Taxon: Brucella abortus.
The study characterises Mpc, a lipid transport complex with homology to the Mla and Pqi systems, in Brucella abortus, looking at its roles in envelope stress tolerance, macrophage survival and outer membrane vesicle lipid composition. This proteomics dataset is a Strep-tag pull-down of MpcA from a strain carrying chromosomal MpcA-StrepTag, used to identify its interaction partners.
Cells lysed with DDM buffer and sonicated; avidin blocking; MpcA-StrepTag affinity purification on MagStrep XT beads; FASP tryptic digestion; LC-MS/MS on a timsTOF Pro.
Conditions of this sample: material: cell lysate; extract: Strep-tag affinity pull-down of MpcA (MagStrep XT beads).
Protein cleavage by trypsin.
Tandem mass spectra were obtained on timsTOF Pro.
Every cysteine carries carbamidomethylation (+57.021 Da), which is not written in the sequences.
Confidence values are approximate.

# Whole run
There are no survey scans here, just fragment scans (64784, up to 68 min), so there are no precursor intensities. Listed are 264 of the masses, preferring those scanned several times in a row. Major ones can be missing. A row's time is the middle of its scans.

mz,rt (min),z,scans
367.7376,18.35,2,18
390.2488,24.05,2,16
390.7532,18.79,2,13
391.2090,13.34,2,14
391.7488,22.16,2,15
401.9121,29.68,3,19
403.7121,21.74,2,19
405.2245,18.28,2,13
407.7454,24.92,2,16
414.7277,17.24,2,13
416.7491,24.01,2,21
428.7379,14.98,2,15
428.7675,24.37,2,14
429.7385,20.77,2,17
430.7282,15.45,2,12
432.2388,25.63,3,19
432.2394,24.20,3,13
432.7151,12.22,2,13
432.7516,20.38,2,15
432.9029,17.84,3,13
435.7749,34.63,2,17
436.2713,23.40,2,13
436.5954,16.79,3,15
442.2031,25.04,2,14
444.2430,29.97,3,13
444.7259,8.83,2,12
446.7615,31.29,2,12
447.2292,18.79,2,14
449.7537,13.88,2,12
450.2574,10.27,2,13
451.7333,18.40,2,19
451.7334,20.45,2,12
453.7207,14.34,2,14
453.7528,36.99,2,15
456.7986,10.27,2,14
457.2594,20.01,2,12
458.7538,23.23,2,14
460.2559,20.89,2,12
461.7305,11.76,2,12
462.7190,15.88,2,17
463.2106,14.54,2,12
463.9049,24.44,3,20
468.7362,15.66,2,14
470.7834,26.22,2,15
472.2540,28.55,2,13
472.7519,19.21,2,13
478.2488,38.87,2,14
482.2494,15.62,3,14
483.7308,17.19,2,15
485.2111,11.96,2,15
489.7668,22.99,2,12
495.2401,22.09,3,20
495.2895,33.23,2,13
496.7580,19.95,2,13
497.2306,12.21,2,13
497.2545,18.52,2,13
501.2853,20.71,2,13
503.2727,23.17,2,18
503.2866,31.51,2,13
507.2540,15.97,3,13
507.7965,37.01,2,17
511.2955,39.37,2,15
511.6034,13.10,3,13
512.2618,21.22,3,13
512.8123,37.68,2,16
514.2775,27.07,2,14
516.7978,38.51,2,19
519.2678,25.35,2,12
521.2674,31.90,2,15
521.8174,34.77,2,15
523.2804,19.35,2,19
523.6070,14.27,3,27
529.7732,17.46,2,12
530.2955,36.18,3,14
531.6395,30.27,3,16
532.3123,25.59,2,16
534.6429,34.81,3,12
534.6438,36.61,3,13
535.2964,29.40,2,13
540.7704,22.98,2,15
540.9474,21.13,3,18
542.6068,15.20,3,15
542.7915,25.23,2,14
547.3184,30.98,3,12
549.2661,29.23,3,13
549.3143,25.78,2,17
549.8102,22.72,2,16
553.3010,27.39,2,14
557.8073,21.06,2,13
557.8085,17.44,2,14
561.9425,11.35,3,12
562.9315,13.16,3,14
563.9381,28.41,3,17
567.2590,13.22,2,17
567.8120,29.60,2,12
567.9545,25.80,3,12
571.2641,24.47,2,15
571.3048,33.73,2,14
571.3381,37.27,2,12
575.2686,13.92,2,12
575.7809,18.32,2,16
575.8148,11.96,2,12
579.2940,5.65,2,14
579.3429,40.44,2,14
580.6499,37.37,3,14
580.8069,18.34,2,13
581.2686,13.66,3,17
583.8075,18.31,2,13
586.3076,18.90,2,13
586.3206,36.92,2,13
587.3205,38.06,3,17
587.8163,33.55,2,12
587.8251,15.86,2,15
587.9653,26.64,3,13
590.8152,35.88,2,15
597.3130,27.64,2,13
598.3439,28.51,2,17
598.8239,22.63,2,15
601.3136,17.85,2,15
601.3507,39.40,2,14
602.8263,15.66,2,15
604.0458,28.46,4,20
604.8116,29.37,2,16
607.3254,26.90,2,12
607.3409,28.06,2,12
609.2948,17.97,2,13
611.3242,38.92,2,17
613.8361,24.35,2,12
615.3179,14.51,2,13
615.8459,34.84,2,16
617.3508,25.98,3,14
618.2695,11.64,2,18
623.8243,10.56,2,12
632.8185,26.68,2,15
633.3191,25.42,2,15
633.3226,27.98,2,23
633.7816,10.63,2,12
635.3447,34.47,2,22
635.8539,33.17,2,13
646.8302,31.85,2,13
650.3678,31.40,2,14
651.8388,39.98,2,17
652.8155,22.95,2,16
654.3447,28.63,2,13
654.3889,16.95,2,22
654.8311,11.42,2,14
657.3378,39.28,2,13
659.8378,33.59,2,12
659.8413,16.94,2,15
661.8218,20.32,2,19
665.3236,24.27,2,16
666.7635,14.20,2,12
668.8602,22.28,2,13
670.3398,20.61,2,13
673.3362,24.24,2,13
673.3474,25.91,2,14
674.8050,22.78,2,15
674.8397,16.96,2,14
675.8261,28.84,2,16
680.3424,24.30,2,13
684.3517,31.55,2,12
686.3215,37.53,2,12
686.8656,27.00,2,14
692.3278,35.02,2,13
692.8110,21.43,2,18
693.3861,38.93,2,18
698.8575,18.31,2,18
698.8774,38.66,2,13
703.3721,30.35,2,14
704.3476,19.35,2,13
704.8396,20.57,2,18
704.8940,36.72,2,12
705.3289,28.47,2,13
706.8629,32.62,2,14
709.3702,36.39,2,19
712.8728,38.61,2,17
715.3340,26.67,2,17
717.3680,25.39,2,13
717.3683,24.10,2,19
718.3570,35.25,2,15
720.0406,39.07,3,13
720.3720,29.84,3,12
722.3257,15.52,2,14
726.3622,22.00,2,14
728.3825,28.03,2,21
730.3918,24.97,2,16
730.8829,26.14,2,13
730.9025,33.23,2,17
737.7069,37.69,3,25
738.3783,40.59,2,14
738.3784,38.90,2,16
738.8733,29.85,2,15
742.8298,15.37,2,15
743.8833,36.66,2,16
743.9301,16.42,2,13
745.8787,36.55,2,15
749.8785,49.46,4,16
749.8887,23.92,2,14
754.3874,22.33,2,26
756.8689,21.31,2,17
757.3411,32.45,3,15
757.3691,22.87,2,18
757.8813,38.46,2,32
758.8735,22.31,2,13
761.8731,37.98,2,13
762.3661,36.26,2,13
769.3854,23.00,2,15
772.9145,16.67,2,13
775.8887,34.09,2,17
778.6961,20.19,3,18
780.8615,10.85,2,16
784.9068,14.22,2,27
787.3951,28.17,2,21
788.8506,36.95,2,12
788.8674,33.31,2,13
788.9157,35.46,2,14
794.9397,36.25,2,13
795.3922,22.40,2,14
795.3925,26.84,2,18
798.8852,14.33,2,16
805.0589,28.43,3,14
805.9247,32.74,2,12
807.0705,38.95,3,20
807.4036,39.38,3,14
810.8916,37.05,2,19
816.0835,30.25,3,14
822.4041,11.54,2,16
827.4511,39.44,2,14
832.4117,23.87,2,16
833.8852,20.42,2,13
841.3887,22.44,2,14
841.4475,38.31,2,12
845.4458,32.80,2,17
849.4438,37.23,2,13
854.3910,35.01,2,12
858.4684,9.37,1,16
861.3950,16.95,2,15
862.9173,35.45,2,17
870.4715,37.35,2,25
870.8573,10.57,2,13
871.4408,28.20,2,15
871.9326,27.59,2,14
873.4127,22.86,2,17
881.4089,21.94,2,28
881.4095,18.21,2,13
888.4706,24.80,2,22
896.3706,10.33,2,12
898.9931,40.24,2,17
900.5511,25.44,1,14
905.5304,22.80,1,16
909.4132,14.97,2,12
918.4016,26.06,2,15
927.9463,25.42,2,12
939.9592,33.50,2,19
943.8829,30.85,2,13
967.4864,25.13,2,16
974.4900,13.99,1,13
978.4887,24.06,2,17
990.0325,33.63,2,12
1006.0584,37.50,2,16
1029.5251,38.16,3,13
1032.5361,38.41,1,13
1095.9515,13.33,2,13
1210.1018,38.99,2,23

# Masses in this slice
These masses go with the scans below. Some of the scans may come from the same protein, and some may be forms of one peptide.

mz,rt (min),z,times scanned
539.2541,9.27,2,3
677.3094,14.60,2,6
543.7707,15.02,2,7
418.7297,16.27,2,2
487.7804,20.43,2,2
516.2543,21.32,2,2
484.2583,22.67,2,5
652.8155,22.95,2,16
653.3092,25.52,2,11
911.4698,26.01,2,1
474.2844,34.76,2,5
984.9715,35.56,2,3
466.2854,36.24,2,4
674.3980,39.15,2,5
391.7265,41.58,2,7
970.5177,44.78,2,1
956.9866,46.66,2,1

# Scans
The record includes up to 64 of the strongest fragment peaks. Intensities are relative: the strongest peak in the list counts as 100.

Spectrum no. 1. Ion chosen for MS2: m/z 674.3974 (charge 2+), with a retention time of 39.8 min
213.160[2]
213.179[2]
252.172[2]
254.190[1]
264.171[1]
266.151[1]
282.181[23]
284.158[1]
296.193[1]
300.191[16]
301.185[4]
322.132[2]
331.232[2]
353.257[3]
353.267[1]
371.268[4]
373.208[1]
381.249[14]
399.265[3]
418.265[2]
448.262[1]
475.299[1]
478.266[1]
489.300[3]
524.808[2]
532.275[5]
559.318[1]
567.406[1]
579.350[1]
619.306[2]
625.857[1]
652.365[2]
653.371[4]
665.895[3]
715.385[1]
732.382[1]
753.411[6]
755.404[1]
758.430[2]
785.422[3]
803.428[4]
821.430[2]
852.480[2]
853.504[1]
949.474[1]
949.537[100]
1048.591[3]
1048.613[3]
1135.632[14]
Identified fragments: 331.232 [y3 +LAK] | 418.265 [y4 +S] | 489.300 [y5 +A] | 652.365 [y6 +Y] | 753.411 [y7 +T] | 852.480 [y8 +V] | 949.537 [y9 +P] | 1048.613 [y10 +V] | 524.808 [y10++] | 1135.632 [y11 +S] | 213.160 [b2 +VL] | 300.191 [b3 +S] | 399.265 [b4 +V] | 559.318 [y11-H2O++] | 282.181 [b3-H2O] | 381.249 [b4-H2O] | 371.268 [a4] | 266.151 [internal SVP-H2O] | 284.158 [internal SVP] | 532.275 [internal PVTYA] | 619.306 [internal PVTYAS]
Top candidate: VLSVPVTYASLAK, firm

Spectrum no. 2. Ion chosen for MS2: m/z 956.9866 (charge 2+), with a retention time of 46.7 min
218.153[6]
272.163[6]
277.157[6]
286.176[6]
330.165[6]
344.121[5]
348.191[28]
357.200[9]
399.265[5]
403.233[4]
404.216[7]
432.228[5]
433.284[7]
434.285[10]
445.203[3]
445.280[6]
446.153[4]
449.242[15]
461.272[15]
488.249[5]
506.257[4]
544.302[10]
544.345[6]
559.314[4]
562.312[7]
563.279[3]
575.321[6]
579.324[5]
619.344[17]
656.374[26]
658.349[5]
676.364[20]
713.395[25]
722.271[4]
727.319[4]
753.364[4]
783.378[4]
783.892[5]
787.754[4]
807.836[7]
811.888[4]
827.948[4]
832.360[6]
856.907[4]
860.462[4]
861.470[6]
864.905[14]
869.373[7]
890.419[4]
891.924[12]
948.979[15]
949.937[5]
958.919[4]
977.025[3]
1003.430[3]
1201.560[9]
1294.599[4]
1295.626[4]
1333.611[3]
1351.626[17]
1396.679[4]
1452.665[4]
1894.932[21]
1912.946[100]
Identified fragments: 218.153 [y2 +AK] | 445.280 [y5 +LGG] | 559.314 [y6 +N] | 656.374 [y7 +P] | 713.395 [y8 +G] | 860.462 [y9 +F] | 1294.599 [y13] | 1351.626 [y14 +G] | 1452.665 [y15 +T] | 783.378 [y16++ +L] | 864.905 [y17++ +Y] | 348.191 [b3 +IAY] | 461.272 [b4 +L] | 619.344 [b6 +TG] | 676.364 [b7 +G] | 1333.611 [y14-H2O] | 891.924 [y18-NH3++] | 658.349 [b7-H2O] | 1912.946 [p] | 272.163 [internal LTG] | 449.242 [internal AYLT]
Top candidate: IAYLTGGDDFFGPNLGGAK, good

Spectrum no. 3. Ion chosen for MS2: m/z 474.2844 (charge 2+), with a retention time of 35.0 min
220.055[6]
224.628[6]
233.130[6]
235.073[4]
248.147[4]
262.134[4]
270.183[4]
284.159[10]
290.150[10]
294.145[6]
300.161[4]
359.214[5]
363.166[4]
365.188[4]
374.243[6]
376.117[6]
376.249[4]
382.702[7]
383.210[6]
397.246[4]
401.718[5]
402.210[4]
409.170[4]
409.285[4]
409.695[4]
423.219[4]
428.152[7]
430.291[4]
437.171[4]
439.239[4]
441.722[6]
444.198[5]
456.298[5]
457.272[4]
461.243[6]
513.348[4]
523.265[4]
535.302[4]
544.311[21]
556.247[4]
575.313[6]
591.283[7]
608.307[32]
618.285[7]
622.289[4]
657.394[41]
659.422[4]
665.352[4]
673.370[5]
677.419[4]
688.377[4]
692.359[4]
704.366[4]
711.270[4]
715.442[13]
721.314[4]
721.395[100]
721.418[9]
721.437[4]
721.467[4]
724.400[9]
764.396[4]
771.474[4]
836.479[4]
Identified fragments: 374.243 [y3 +INK] | 608.307 [y5 +SM(+15.99)] | 721.395 [y6 +L] | 544.311 [y5-CH4SO] | 591.283 [y5-NH3] | 657.394 [y6-CH4SO] | 704.366 [y6-NH3] | 409.285 [b4-H2O] | 461.243 [internal ILSM(+15.99)]
Top candidate: LILSM(+15.99)INK, good

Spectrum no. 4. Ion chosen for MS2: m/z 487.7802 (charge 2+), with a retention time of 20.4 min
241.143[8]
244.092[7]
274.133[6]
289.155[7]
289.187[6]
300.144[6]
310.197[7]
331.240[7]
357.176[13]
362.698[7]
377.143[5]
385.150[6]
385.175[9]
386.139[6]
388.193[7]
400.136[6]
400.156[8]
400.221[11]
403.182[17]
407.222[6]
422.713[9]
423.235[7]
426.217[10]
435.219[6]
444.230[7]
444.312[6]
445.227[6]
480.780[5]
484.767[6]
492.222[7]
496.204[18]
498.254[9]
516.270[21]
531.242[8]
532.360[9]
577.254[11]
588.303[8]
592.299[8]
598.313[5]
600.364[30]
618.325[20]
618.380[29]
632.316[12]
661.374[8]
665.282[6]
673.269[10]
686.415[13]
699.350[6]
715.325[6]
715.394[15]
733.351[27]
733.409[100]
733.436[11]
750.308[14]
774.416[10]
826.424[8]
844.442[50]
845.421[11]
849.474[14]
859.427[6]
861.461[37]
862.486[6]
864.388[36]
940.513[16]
Identified fragments: 331.240 [y3 +IAK] | 444.312 [y4 +L] | 618.380 [y6 +SS] | 733.409 [y7 +D] | 861.461 [y8 +Q] | 357.176 [b3 +LQD] | 531.242 [b5 +SS] | 600.364 [y6-H2O] | 715.394 [y7-H2O] | 844.442 [y8-NH3] | 403.182 [internal DSSL]
Top candidate: LQDSSLIAK, firm

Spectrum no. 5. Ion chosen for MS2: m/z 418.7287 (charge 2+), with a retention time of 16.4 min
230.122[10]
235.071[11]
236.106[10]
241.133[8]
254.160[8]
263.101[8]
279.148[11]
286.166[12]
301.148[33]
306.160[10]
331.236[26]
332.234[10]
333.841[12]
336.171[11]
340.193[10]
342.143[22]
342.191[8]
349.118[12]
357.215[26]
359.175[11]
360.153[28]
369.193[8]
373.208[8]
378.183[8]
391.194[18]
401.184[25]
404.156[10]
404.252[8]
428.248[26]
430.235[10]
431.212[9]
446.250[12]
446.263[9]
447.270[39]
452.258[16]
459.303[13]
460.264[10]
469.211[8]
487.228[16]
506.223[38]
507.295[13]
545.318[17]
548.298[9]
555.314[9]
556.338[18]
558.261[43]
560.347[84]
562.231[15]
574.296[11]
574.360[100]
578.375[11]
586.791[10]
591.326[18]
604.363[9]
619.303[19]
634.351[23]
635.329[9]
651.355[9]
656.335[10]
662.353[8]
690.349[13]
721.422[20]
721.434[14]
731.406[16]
Identified fragments: 331.236 [y3 +IAK] | 446.263 [y4 +D] | 574.360 [y5 +K] | 721.422 [y6 +F] | 263.101 [b2 +DF] | 391.194 [b3 +K] | 506.223 [b4 +D] | 619.303 [b5 +I] | 690.349 [b6 +A] | 428.248 [y4-H2O] | 556.338 [y5-H2O] | 301.148 [b5-H2O++] | 662.353 [a6] | 357.215 [internal KDI]
Top candidate: DFKDIAK, firm

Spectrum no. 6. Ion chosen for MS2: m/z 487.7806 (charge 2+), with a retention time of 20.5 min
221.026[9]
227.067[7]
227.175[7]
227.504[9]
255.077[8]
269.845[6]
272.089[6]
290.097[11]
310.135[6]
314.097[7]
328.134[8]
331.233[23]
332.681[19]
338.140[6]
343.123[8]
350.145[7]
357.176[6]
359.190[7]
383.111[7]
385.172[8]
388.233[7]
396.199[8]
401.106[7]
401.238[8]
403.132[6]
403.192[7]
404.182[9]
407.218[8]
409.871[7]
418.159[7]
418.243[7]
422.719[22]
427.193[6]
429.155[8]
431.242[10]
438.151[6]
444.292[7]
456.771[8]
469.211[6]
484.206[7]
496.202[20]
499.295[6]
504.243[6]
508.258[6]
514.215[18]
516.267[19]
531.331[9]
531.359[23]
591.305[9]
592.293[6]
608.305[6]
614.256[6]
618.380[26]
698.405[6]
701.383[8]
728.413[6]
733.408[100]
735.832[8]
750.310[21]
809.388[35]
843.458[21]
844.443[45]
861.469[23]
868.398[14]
The same precursor as scan 4 and at about the same time. The peaks in common include that scan's b3, y3, y6, y7 and y8.
Identified fragments: 331.233 [y3 +IAK] | 618.380 [y6 +SSL] | 733.408 [y7 +D] | 861.469 [y8 +Q] | 431.242 [y8++] | 357.176 [b3 +LQD] | 843.458 [y8-H2O] | 844.443 [y8-NH3] | 422.719 [y8-NH3++] | 514.215 [b5-NH3] | 227.175 [internal LI] | 272.089 [internal DSS-H2O] | 290.097 [internal DSS] | 401.238 [internal SSLI] | 418.159 [internal QDSS]
Top candidate: LQDSSLIAK, firm

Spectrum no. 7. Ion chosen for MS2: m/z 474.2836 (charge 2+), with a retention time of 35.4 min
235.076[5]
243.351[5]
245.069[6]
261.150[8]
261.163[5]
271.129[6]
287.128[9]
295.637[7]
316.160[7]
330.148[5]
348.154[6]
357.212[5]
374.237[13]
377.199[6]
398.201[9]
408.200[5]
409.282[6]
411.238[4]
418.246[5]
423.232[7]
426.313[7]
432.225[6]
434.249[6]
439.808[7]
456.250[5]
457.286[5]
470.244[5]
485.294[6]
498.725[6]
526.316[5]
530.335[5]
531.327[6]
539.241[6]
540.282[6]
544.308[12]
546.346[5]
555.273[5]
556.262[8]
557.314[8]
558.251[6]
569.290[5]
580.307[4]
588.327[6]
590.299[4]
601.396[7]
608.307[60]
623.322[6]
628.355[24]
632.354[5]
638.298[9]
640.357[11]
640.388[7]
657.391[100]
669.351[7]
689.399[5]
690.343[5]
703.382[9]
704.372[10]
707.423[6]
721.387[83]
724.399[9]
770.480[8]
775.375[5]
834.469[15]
Same precursor as scan 3 and at about the same time. Shared peaks include scan 3's y3, y5 and y6.
Identified fragments: 374.237 [y3 +INK] | 608.307 [y5 +SM(+15.99)] | 721.387 [y6 +L] | 834.469 [y7 +I] | 357.212 [y3-NH3] | 544.308 [y5-CH4SO] | 590.299 [y5-H2O] | 657.391 [y6-CH4SO] | 703.382 [y6-H2O] | 704.372 [y6-NH3] | 770.480 [y7-CH4SO] | 409.282 [b4-H2O]
Top candidate: LILSM(+15.99)INK, firm

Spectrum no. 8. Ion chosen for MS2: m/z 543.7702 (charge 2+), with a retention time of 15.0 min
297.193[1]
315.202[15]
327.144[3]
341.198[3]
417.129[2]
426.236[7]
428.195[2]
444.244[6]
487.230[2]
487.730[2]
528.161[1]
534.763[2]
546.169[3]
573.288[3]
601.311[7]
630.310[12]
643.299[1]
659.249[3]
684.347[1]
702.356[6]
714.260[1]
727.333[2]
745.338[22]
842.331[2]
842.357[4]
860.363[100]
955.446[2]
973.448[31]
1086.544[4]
Identified fragments: 315.202 [y3 +PAK] | 444.244 [y4 +E] | 573.288 [y5 +E] | 630.310 [y6 +G] | 745.338 [y7 +D] | 860.363 [y8 +D] | 973.448 [y9 +L] | 487.230 [y9++] | 643.299 [b6] | 297.193 [y3-H2O] | 426.236 [y4-H2O] | 727.333 [y7-H2O] | 842.357 [y8-H2O] | 955.446 [y9-H2O] | 534.763 [p-H2O++] | 417.129 [internal DDGE]
Top candidate: ILDDGEEPAK, firm

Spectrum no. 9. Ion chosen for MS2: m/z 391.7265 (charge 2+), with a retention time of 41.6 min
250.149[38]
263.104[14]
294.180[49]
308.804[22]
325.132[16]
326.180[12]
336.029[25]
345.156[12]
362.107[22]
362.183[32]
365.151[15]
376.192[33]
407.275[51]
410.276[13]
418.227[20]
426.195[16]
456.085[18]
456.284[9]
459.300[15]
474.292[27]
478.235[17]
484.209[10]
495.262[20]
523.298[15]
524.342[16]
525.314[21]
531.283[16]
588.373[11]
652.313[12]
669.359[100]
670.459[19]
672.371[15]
Identified fragments: none
Top candidate: not identified

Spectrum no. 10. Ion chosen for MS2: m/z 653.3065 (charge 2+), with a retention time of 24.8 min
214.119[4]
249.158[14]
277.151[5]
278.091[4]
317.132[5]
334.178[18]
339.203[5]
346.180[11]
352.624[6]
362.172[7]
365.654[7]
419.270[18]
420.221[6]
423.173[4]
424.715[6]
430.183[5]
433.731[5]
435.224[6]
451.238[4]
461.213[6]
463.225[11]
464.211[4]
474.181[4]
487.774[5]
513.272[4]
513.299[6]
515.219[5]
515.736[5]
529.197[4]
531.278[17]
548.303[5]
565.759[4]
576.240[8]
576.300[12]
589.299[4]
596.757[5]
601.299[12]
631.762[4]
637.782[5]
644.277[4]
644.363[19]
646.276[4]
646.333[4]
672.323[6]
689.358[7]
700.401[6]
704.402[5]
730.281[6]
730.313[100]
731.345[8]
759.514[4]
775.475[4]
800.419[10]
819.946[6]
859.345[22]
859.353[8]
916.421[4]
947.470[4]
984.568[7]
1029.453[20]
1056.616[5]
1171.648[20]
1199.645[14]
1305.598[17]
Identified fragments: 346.180 [y3 +GNR] | 461.213 [y4 +D] | 576.240 [y5 +N(+0.98)] | 317.132 [y6++ +G] | 730.313 [y7 +P] | 365.654 [y7++] | 859.353 [y8 +E] | 430.183 [y8++] | 1029.453 [y10 +GI] | 596.757 [y11++ +Y] | 277.151 [b2 +IY] | 334.178 [b3 +G] | 576.300 [b5 +IE] | 249.158 [a2] | 548.303 [a5] | 1305.598 [p]
Top candidate: IYGIEPGN(+0.98)DGNR, firm

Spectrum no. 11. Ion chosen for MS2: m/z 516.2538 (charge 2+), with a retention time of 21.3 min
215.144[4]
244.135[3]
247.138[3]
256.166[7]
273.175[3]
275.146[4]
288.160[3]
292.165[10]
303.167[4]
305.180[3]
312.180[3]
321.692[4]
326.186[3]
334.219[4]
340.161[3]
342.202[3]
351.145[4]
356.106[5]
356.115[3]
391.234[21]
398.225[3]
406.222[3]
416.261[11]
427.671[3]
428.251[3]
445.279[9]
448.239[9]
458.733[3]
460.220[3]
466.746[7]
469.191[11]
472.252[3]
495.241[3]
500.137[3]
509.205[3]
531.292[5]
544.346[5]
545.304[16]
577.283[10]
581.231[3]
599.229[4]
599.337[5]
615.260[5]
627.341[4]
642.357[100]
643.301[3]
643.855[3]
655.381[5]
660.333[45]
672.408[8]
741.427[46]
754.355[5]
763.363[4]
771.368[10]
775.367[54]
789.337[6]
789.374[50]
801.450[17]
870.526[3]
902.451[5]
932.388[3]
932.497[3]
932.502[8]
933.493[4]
Identified fragments: 416.261 [y4] | 545.304 [y5 +E] | 660.333 [y6 +D] | 789.374 [y7 +E] | 902.451 [y8 +L] | 643.301 [y6-NH3] | 771.368 [y7-H2O] | 469.191 [b4-H2O]
Top candidate: ELEDELGAR, firm
Likely interfering peptide: VMEQVGAGIK (2+, m/z 516.28): 445.279 [y5] | 544.346 [y6] | 672.408 [y7] | 801.450 [y8]

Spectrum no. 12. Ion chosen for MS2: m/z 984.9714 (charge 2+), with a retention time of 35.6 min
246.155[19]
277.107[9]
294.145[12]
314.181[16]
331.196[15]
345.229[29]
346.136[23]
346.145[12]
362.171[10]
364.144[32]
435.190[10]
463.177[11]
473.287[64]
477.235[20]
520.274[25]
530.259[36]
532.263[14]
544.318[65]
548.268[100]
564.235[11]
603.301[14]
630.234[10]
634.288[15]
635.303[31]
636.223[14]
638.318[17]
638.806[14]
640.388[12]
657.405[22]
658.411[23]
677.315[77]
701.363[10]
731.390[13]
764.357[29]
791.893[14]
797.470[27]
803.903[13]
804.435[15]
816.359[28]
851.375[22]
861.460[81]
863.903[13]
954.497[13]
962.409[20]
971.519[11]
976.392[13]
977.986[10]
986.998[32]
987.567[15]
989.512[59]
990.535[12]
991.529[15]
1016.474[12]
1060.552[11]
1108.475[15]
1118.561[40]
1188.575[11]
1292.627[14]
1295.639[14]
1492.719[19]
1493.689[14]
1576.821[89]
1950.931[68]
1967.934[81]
Identified fragments: 246.155 [y2 +AR] | 345.229 [y3 +V] | 473.287 [y4 +Q] | 544.318 [y5 +A] | 657.405 [y6 +L] | 804.435 [y7 +M(+15.99)] | 861.460 [y8 +G] | 989.512 [y9 +Q] | 1118.561 [y10 +E] | 603.301 [y11++ +S] | 1292.627 [y12 +S] | 1492.719 [y14 +AE] | 364.144 [b3 +SFE] | 477.235 [b4 +L] | 548.268 [b5 +A] | 677.315 [b6 +E] | 764.357 [b7 +S] | 851.375 [b8 +S] | 1108.475 [b10 +EQ] | 640.388 [y6-NH3] | 1188.575 [y11-NH3] | 346.136 [b3-H2O] | 530.259 [b5-H2O] | 962.409 [b9-H2O] | 520.274 [a5]
Top candidate: SFELAESSEQGM(+15.99)LAQVAR, firm

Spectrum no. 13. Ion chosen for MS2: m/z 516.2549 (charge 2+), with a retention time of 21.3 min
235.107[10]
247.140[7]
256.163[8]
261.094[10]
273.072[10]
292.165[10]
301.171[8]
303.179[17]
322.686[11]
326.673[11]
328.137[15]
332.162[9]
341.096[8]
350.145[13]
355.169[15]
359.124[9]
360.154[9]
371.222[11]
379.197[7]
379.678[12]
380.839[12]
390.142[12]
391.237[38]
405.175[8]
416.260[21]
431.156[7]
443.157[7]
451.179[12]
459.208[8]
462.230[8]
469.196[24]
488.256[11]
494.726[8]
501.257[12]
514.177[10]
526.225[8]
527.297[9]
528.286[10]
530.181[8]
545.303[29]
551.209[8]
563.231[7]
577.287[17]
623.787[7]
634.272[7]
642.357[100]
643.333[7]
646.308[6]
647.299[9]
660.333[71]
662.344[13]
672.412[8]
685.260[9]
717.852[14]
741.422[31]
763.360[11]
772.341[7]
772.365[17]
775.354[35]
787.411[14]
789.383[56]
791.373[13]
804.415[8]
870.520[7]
Same precursor as scan 11 and at about the same time. The peaks in common include that scan's y4, y5, y6 and y7.
Identified fragments: 303.179 [y3 +GAR] | 416.260 [y4 +L] | 545.303 [y5 +E] | 660.333 [y6 +D] | 789.383 [y7 +E] | 527.297 [y5-H2O] | 528.286 [y5-NH3] | 772.341 [y7-NH3] | 469.196 [b4-H2O]
Top candidate: ELEDELGAR, firm

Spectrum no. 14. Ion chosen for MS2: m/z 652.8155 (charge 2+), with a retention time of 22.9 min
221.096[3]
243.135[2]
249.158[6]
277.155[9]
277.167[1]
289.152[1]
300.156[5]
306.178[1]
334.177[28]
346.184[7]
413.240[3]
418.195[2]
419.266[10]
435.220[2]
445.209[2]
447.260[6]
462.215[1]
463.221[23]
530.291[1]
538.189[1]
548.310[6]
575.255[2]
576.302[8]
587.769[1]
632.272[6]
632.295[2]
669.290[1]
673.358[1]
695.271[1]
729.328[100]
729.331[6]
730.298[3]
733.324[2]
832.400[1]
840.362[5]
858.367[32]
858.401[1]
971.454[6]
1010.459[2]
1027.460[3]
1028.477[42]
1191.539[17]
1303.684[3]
Against scan 10, the neutral mass is about 0.98 Da lighter. Recurring here: that scan's b2, b3, b5 and y3. Shifted by that mass: scan 10's y5 to 575.255, y7 to 729.328, y8 to 858.367, y10 to 1028.477.
Identified fragments: 346.184 [y3 +GNR] | 575.255 [y5 +ND] | 632.272 [y6 +G] | 729.328 [y7 +P] | 858.367 [y8 +E] | 971.454 [y9 +I] | 1028.477 [y10 +G] | 1191.539 [y11 +Y] | 277.155 [b2 +IY] | 334.177 [b3 +G] | 447.260 [b4 +I] | 576.302 [b5 +E] | 673.358 [b6 +P] | 840.362 [y8-H2O] | 1010.459 [y10-H2O] | 249.158 [a2] | 306.178 [a3] | 419.266 [a4] | 548.310 [a5] | 243.135 [internal IE] | 300.156 [internal GIE] | 463.221 [internal YGIE]
Top candidate: IYGIEPGNDGNR, firm

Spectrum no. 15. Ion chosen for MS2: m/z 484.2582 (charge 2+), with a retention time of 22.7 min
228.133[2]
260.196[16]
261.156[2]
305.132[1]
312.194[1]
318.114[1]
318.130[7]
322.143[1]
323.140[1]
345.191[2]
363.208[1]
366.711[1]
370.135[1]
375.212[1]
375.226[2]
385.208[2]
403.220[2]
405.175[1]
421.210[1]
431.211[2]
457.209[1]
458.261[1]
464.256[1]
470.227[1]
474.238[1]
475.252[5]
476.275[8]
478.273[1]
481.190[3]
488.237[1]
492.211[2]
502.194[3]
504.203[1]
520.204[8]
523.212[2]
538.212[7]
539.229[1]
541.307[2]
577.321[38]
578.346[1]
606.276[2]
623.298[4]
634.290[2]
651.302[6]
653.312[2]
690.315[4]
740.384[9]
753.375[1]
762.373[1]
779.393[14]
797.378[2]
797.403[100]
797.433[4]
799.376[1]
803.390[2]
Identified fragments: 260.196 [y2 +IK] | 375.226 [y3 +D] | 476.275 [y4 +T] | 577.321 [y5 +T] | 740.384 [y6 +Y] | 797.403 [y7 +G] | 228.133 [b3 +GLG] | 458.261 [y4-H2O] | 779.393 [y7-H2O] | 474.238 [b5-H2O] | 690.315 [b7-H2O] | 803.390 [b8-H2O] | 475.252 [p-H2O++] | 318.130 [internal TTD] | 322.143 [internal GYT]
Top candidate: GLGYTTDIK, firm

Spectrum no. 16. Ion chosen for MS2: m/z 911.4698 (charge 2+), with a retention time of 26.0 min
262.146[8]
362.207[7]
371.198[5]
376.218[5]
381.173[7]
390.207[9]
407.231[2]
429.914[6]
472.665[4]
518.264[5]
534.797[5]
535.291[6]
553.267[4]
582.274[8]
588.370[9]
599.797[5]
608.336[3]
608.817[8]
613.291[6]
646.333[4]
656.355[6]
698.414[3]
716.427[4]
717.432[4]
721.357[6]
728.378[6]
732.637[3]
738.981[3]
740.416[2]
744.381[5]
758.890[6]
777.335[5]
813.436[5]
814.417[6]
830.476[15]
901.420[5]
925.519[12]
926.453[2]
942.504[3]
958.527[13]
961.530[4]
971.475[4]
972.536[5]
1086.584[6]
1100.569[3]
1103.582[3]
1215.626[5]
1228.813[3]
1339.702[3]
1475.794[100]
Identified fragments: none
Top candidate: not identified

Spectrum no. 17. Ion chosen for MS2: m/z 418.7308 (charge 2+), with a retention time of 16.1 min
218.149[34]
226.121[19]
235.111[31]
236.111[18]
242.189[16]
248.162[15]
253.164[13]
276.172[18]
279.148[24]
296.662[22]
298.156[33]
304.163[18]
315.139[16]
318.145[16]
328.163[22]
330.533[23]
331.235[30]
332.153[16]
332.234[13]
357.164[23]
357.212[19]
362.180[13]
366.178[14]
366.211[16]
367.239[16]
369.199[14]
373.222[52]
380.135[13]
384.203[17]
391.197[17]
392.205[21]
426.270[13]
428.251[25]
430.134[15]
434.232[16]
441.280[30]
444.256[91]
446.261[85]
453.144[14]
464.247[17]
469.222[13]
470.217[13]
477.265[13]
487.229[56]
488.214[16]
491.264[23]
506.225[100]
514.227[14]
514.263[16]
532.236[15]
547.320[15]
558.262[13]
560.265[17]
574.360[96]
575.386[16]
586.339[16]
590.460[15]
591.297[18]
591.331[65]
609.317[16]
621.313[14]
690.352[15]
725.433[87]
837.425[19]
The same precursor as scan 5 and at about the same time. The peaks in common include scan 5's b3, b4, b6, y3, y4 and y5.
Identified fragments: 218.149 [y2 +AK] | 331.235 [y3 +I] | 446.261 [y4 +D] | 574.360 [y5 +K] | 391.197 [b3 +DFK] | 506.225 [b4 +D] | 690.352 [b6 +IA] | 428.251 [y4-H2O] | 488.214 [b4-H2O] | 235.111 [a2] | 357.212 [internal KDI]
Top candidate: DFKDIAK, firm

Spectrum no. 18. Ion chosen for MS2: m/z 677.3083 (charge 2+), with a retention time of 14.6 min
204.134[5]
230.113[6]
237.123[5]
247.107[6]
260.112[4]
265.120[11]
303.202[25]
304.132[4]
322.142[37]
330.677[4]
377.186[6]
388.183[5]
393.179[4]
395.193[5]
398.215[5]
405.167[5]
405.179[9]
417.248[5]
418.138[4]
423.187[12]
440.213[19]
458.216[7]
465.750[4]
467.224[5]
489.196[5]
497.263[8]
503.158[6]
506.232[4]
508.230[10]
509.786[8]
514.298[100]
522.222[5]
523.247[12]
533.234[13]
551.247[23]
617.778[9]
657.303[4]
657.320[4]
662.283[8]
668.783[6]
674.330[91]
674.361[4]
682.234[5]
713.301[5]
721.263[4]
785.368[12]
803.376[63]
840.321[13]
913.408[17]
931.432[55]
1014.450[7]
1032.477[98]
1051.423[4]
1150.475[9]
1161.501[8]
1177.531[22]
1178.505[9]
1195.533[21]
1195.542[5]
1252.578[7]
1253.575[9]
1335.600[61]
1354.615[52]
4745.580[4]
Identified fragments: 204.134 [y2 +GK] | 303.202 [y3 +V] | 417.248 [y4 +N] | 514.298 [y5 +P] | 674.330 [y6 +C] | 803.376 [y7 +E] | 931.432 [y8 +Q] | 1032.477 [y9 +T] | 1195.542 [y10 +Y] | 1252.578 [y11 +G] | 322.142 [b3 +TGY] | 423.187 [b4 +T] | 551.247 [b5 +Q] | 840.321 [b7 +EC] | 1051.423 [b9 +PN] | 1150.475 [b10 +V] | 657.303 [y6-NH3] | 785.368 [y7-H2O] | 393.179 [y7-H2O++] | 913.408 [y8-H2O] | 508.230 [y9-NH3++] | 1177.531 [y10-H2O] | 1178.505 [y10-NH3] | 617.778 [y11-H2O++] | 304.132 [b3-H2O] | 405.179 [b4-H2O] | 533.234 [b5-H2O] | 662.283 [b6-H2O] | 395.193 [a4] | 230.113 [internal TQ] | 237.123 [internal YT-CO] | 247.107 [internal YT-H2O] | 265.120 [internal YT] | 418.138 [internal QEC] | 522.222 [internal YTQE] | 1253.575 [y11 iso1]
Top candidate: TGYTQECPNVGK, firm

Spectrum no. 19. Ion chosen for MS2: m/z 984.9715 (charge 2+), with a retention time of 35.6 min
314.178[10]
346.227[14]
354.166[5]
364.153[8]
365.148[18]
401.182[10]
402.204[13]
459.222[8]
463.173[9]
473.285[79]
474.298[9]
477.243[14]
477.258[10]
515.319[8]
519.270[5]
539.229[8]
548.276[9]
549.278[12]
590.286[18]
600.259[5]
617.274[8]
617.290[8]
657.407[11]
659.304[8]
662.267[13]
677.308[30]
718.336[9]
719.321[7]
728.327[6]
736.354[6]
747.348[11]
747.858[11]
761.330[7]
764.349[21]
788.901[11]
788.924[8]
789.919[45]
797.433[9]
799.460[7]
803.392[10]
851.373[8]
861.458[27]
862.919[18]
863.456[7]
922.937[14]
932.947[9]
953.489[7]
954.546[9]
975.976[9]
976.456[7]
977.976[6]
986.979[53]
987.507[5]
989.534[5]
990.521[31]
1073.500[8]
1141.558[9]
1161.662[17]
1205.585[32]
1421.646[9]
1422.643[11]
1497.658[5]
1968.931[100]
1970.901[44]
Same precursor as scan 12 and at about the same time. Shared peaks include that scan's b5, b6, b7, b8, y4, y6, y8 and y9.
Identified fragments: 473.285 [y4] | 657.407 [y6 +LA] | 861.458 [y8 +GM(+15.99)] | 989.534 [y9 +Q] | 1205.585 [y11 +SE] | 1421.646 [y13 +ES] | 803.392 [y15++ +LA] | 364.153 [b3 +SFE] | 477.243 [b4 +L] | 548.276 [b5 +A] | 677.308 [b6 +E] | 764.349 [b7 +S] | 851.373 [b8 +S] | 932.947 [y17-NH3++] | 459.222 [b4-H2O] | 659.304 [b6-H2O] | 736.354 [a7] | 975.976 [p-H2O++] | 976.456 [p-NH3++] | 1968.931 [p] | 1422.643 [y13 iso1]
Top candidate: SFELAESSEQGM(+15.99)LAQVAR, firm

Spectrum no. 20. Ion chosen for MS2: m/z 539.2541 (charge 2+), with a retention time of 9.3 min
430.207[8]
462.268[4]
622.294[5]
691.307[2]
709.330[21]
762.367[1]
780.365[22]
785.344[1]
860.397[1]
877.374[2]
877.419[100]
Identified fragments: 462.268 [y4] | 622.294 [y5 +C] | 709.330 [y6 +S] | 780.365 [y7 +A] | 877.419 [y8 +P] | 860.397 [y8-NH3] | 430.207 [y8-H2O++]
Top candidate: AEPASCSTVR, firm

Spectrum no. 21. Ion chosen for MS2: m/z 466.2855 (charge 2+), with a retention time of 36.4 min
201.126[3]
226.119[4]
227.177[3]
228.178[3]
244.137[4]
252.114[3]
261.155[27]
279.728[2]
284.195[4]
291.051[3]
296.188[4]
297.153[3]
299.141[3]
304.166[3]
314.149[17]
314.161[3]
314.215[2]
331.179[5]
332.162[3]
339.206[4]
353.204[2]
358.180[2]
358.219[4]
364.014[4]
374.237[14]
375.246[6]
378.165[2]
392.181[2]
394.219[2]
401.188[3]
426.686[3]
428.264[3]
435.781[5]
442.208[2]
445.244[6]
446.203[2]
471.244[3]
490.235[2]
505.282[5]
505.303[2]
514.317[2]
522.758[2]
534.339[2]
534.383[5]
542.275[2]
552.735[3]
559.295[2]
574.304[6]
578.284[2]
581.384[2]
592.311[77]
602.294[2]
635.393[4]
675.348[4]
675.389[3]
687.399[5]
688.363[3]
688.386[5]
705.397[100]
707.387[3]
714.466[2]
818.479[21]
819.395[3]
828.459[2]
Against scan 7, the neutral mass is about 16.00 Da lighter. The peaks in common include that scan's y3. Moved by the same mass: scan 7's y5 to 592.311, y6 to 705.397, y7 to 818.479.
Identified fragments: 261.155 [y2 +NK] | 374.237 [y3 +I] | 505.282 [y4 +M] | 592.311 [y5 +S] | 705.397 [y6 +L] | 353.204 [y6++] | 818.479 [y7 +I] | 227.177 [b2 +LI] | 574.304 [y5-H2O] | 687.399 [y6-H2O] | 688.363 [y6-NH3] | 332.162 [internal LSM] | 446.203 [internal SMIN]
Top candidate: LILSMINK, firm

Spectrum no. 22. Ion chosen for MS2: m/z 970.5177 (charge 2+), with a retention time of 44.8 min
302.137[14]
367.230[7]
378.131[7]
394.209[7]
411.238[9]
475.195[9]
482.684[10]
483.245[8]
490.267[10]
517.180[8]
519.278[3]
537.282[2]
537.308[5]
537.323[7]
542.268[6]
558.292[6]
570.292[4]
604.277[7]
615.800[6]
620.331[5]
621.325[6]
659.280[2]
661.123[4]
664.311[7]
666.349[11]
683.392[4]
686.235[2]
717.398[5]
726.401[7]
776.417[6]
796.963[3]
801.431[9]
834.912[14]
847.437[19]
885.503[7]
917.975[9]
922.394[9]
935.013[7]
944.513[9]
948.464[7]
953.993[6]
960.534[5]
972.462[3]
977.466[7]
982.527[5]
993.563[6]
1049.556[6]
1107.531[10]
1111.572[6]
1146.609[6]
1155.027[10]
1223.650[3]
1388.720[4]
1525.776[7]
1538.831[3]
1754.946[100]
Identified fragments: 519.278 [y5] | 620.331 [y6 +T] | 776.417 [y8 +GV] | 847.437 [y9 +A] | 960.534 [y10 +L] | 1146.609 [y11 +W] | 1388.720 [y13 +NQ] | 1754.946 [y17] | 935.013 [y18++ +N] | 666.349 [b7] | 302.137 [y3-NH3]
Top candidate: ANPGVLNQWLAGVTTVDGK, firm

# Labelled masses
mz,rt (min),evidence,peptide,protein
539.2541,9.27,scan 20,AEPASCSTVR,"Hypothetical glycine betaine/L-proline ABC transporter, periplasmic glycine betaine-binding protein (Q57BU2)"
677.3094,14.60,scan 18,TGYTQECPNVGK,"Hypothetical glycine betaine/L-proline ABC transporter, periplasmic glycine betaine-binding protein (Q57BU2)"
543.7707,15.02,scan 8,ILDDGEEPAK,"Hypothetical glycine betaine/L-proline ABC transporter, periplasmic glycine betaine-binding protein (Q57BU2)"
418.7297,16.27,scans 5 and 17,DFKDIAK,"Hypothetical glycine betaine/L-proline ABC transporter, periplasmic glycine betaine-binding protein (Q57BU2)"
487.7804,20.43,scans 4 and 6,LQDSSLIAK,"Transcriptional regulator, LysR family (Q579Y6)"
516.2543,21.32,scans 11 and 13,ELEDELGAR,"Transcriptional regulator, LysR family (Q579Y6)"
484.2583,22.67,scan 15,GLGYTTDIK,"Hypothetical glycine betaine/L-proline ABC transporter, periplasmic glycine betaine-binding protein (Q57BU2)"
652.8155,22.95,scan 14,IYGIEPGNDGNR,"Hypothetical glycine betaine/L-proline ABC transporter, periplasmic glycine betaine-binding protein (Q57BU2)"
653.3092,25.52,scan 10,IYGIEPGN(+0.98)DGNR,"Hypothetical glycine betaine/L-proline ABC transporter, periplasmic glycine betaine-binding protein (Q57BU2)"
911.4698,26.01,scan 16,unlabelled,-
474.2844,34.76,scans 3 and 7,LILSM(+15.99)INK,"Hypothetical glycine betaine/L-proline ABC transporter, periplasmic glycine betaine-binding protein (Q57BU2)"
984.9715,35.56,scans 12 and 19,SFELAESSEQGM(+15.99)LAQVAR,"Hypothetical glycine betaine/L-proline ABC transporter, periplasmic glycine betaine-binding protein (Q57BU2)"
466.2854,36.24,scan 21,LILSMINK,"Hypothetical glycine betaine/L-proline ABC transporter, periplasmic glycine betaine-binding protein (Q57BU2)"
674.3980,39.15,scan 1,VLSVPVTYASLAK,"Hypothetical glycine betaine/L-proline ABC transporter, periplasmic glycine betaine-binding protein (Q57BU2)"
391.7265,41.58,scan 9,unlabelled,-
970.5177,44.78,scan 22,ANPGVLNQWLAGVTTVDGK,"Hypothetical glycine betaine/L-proline ABC transporter, periplasmic glycine betaine-binding protein (Q57BU2)"
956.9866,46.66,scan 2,IAYLTGGDDFFGPNLGGAK,"Hypothetical glycine betaine/L-proline ABC transporter, periplasmic glycine betaine-binding protein (Q57BU2)"

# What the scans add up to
- Scans 1, 2, 3, 5, 7, 8, 10, 12, 14, 15, 17, 18, 19, 20, 21 and 22: 11 peptides of Hypothetical glycine betaine/L-proline ABC transporter, periplasmic glycine betaine-binding protein (BruAb1_1566, Q57BU2). These scans cover residues 32-41, 63-84, 138-144, 153-172, 179-196, 220-238, 245-256, 275-284 and 292-310 of its 322 residues.
- Scans 4, 6, 11 and 13: 2 peptides of Transcriptional regulator, LysR family (BruAb2_0097, Q579Y6). These scans cover residues 39-47 and 148-156 of its 297 residues.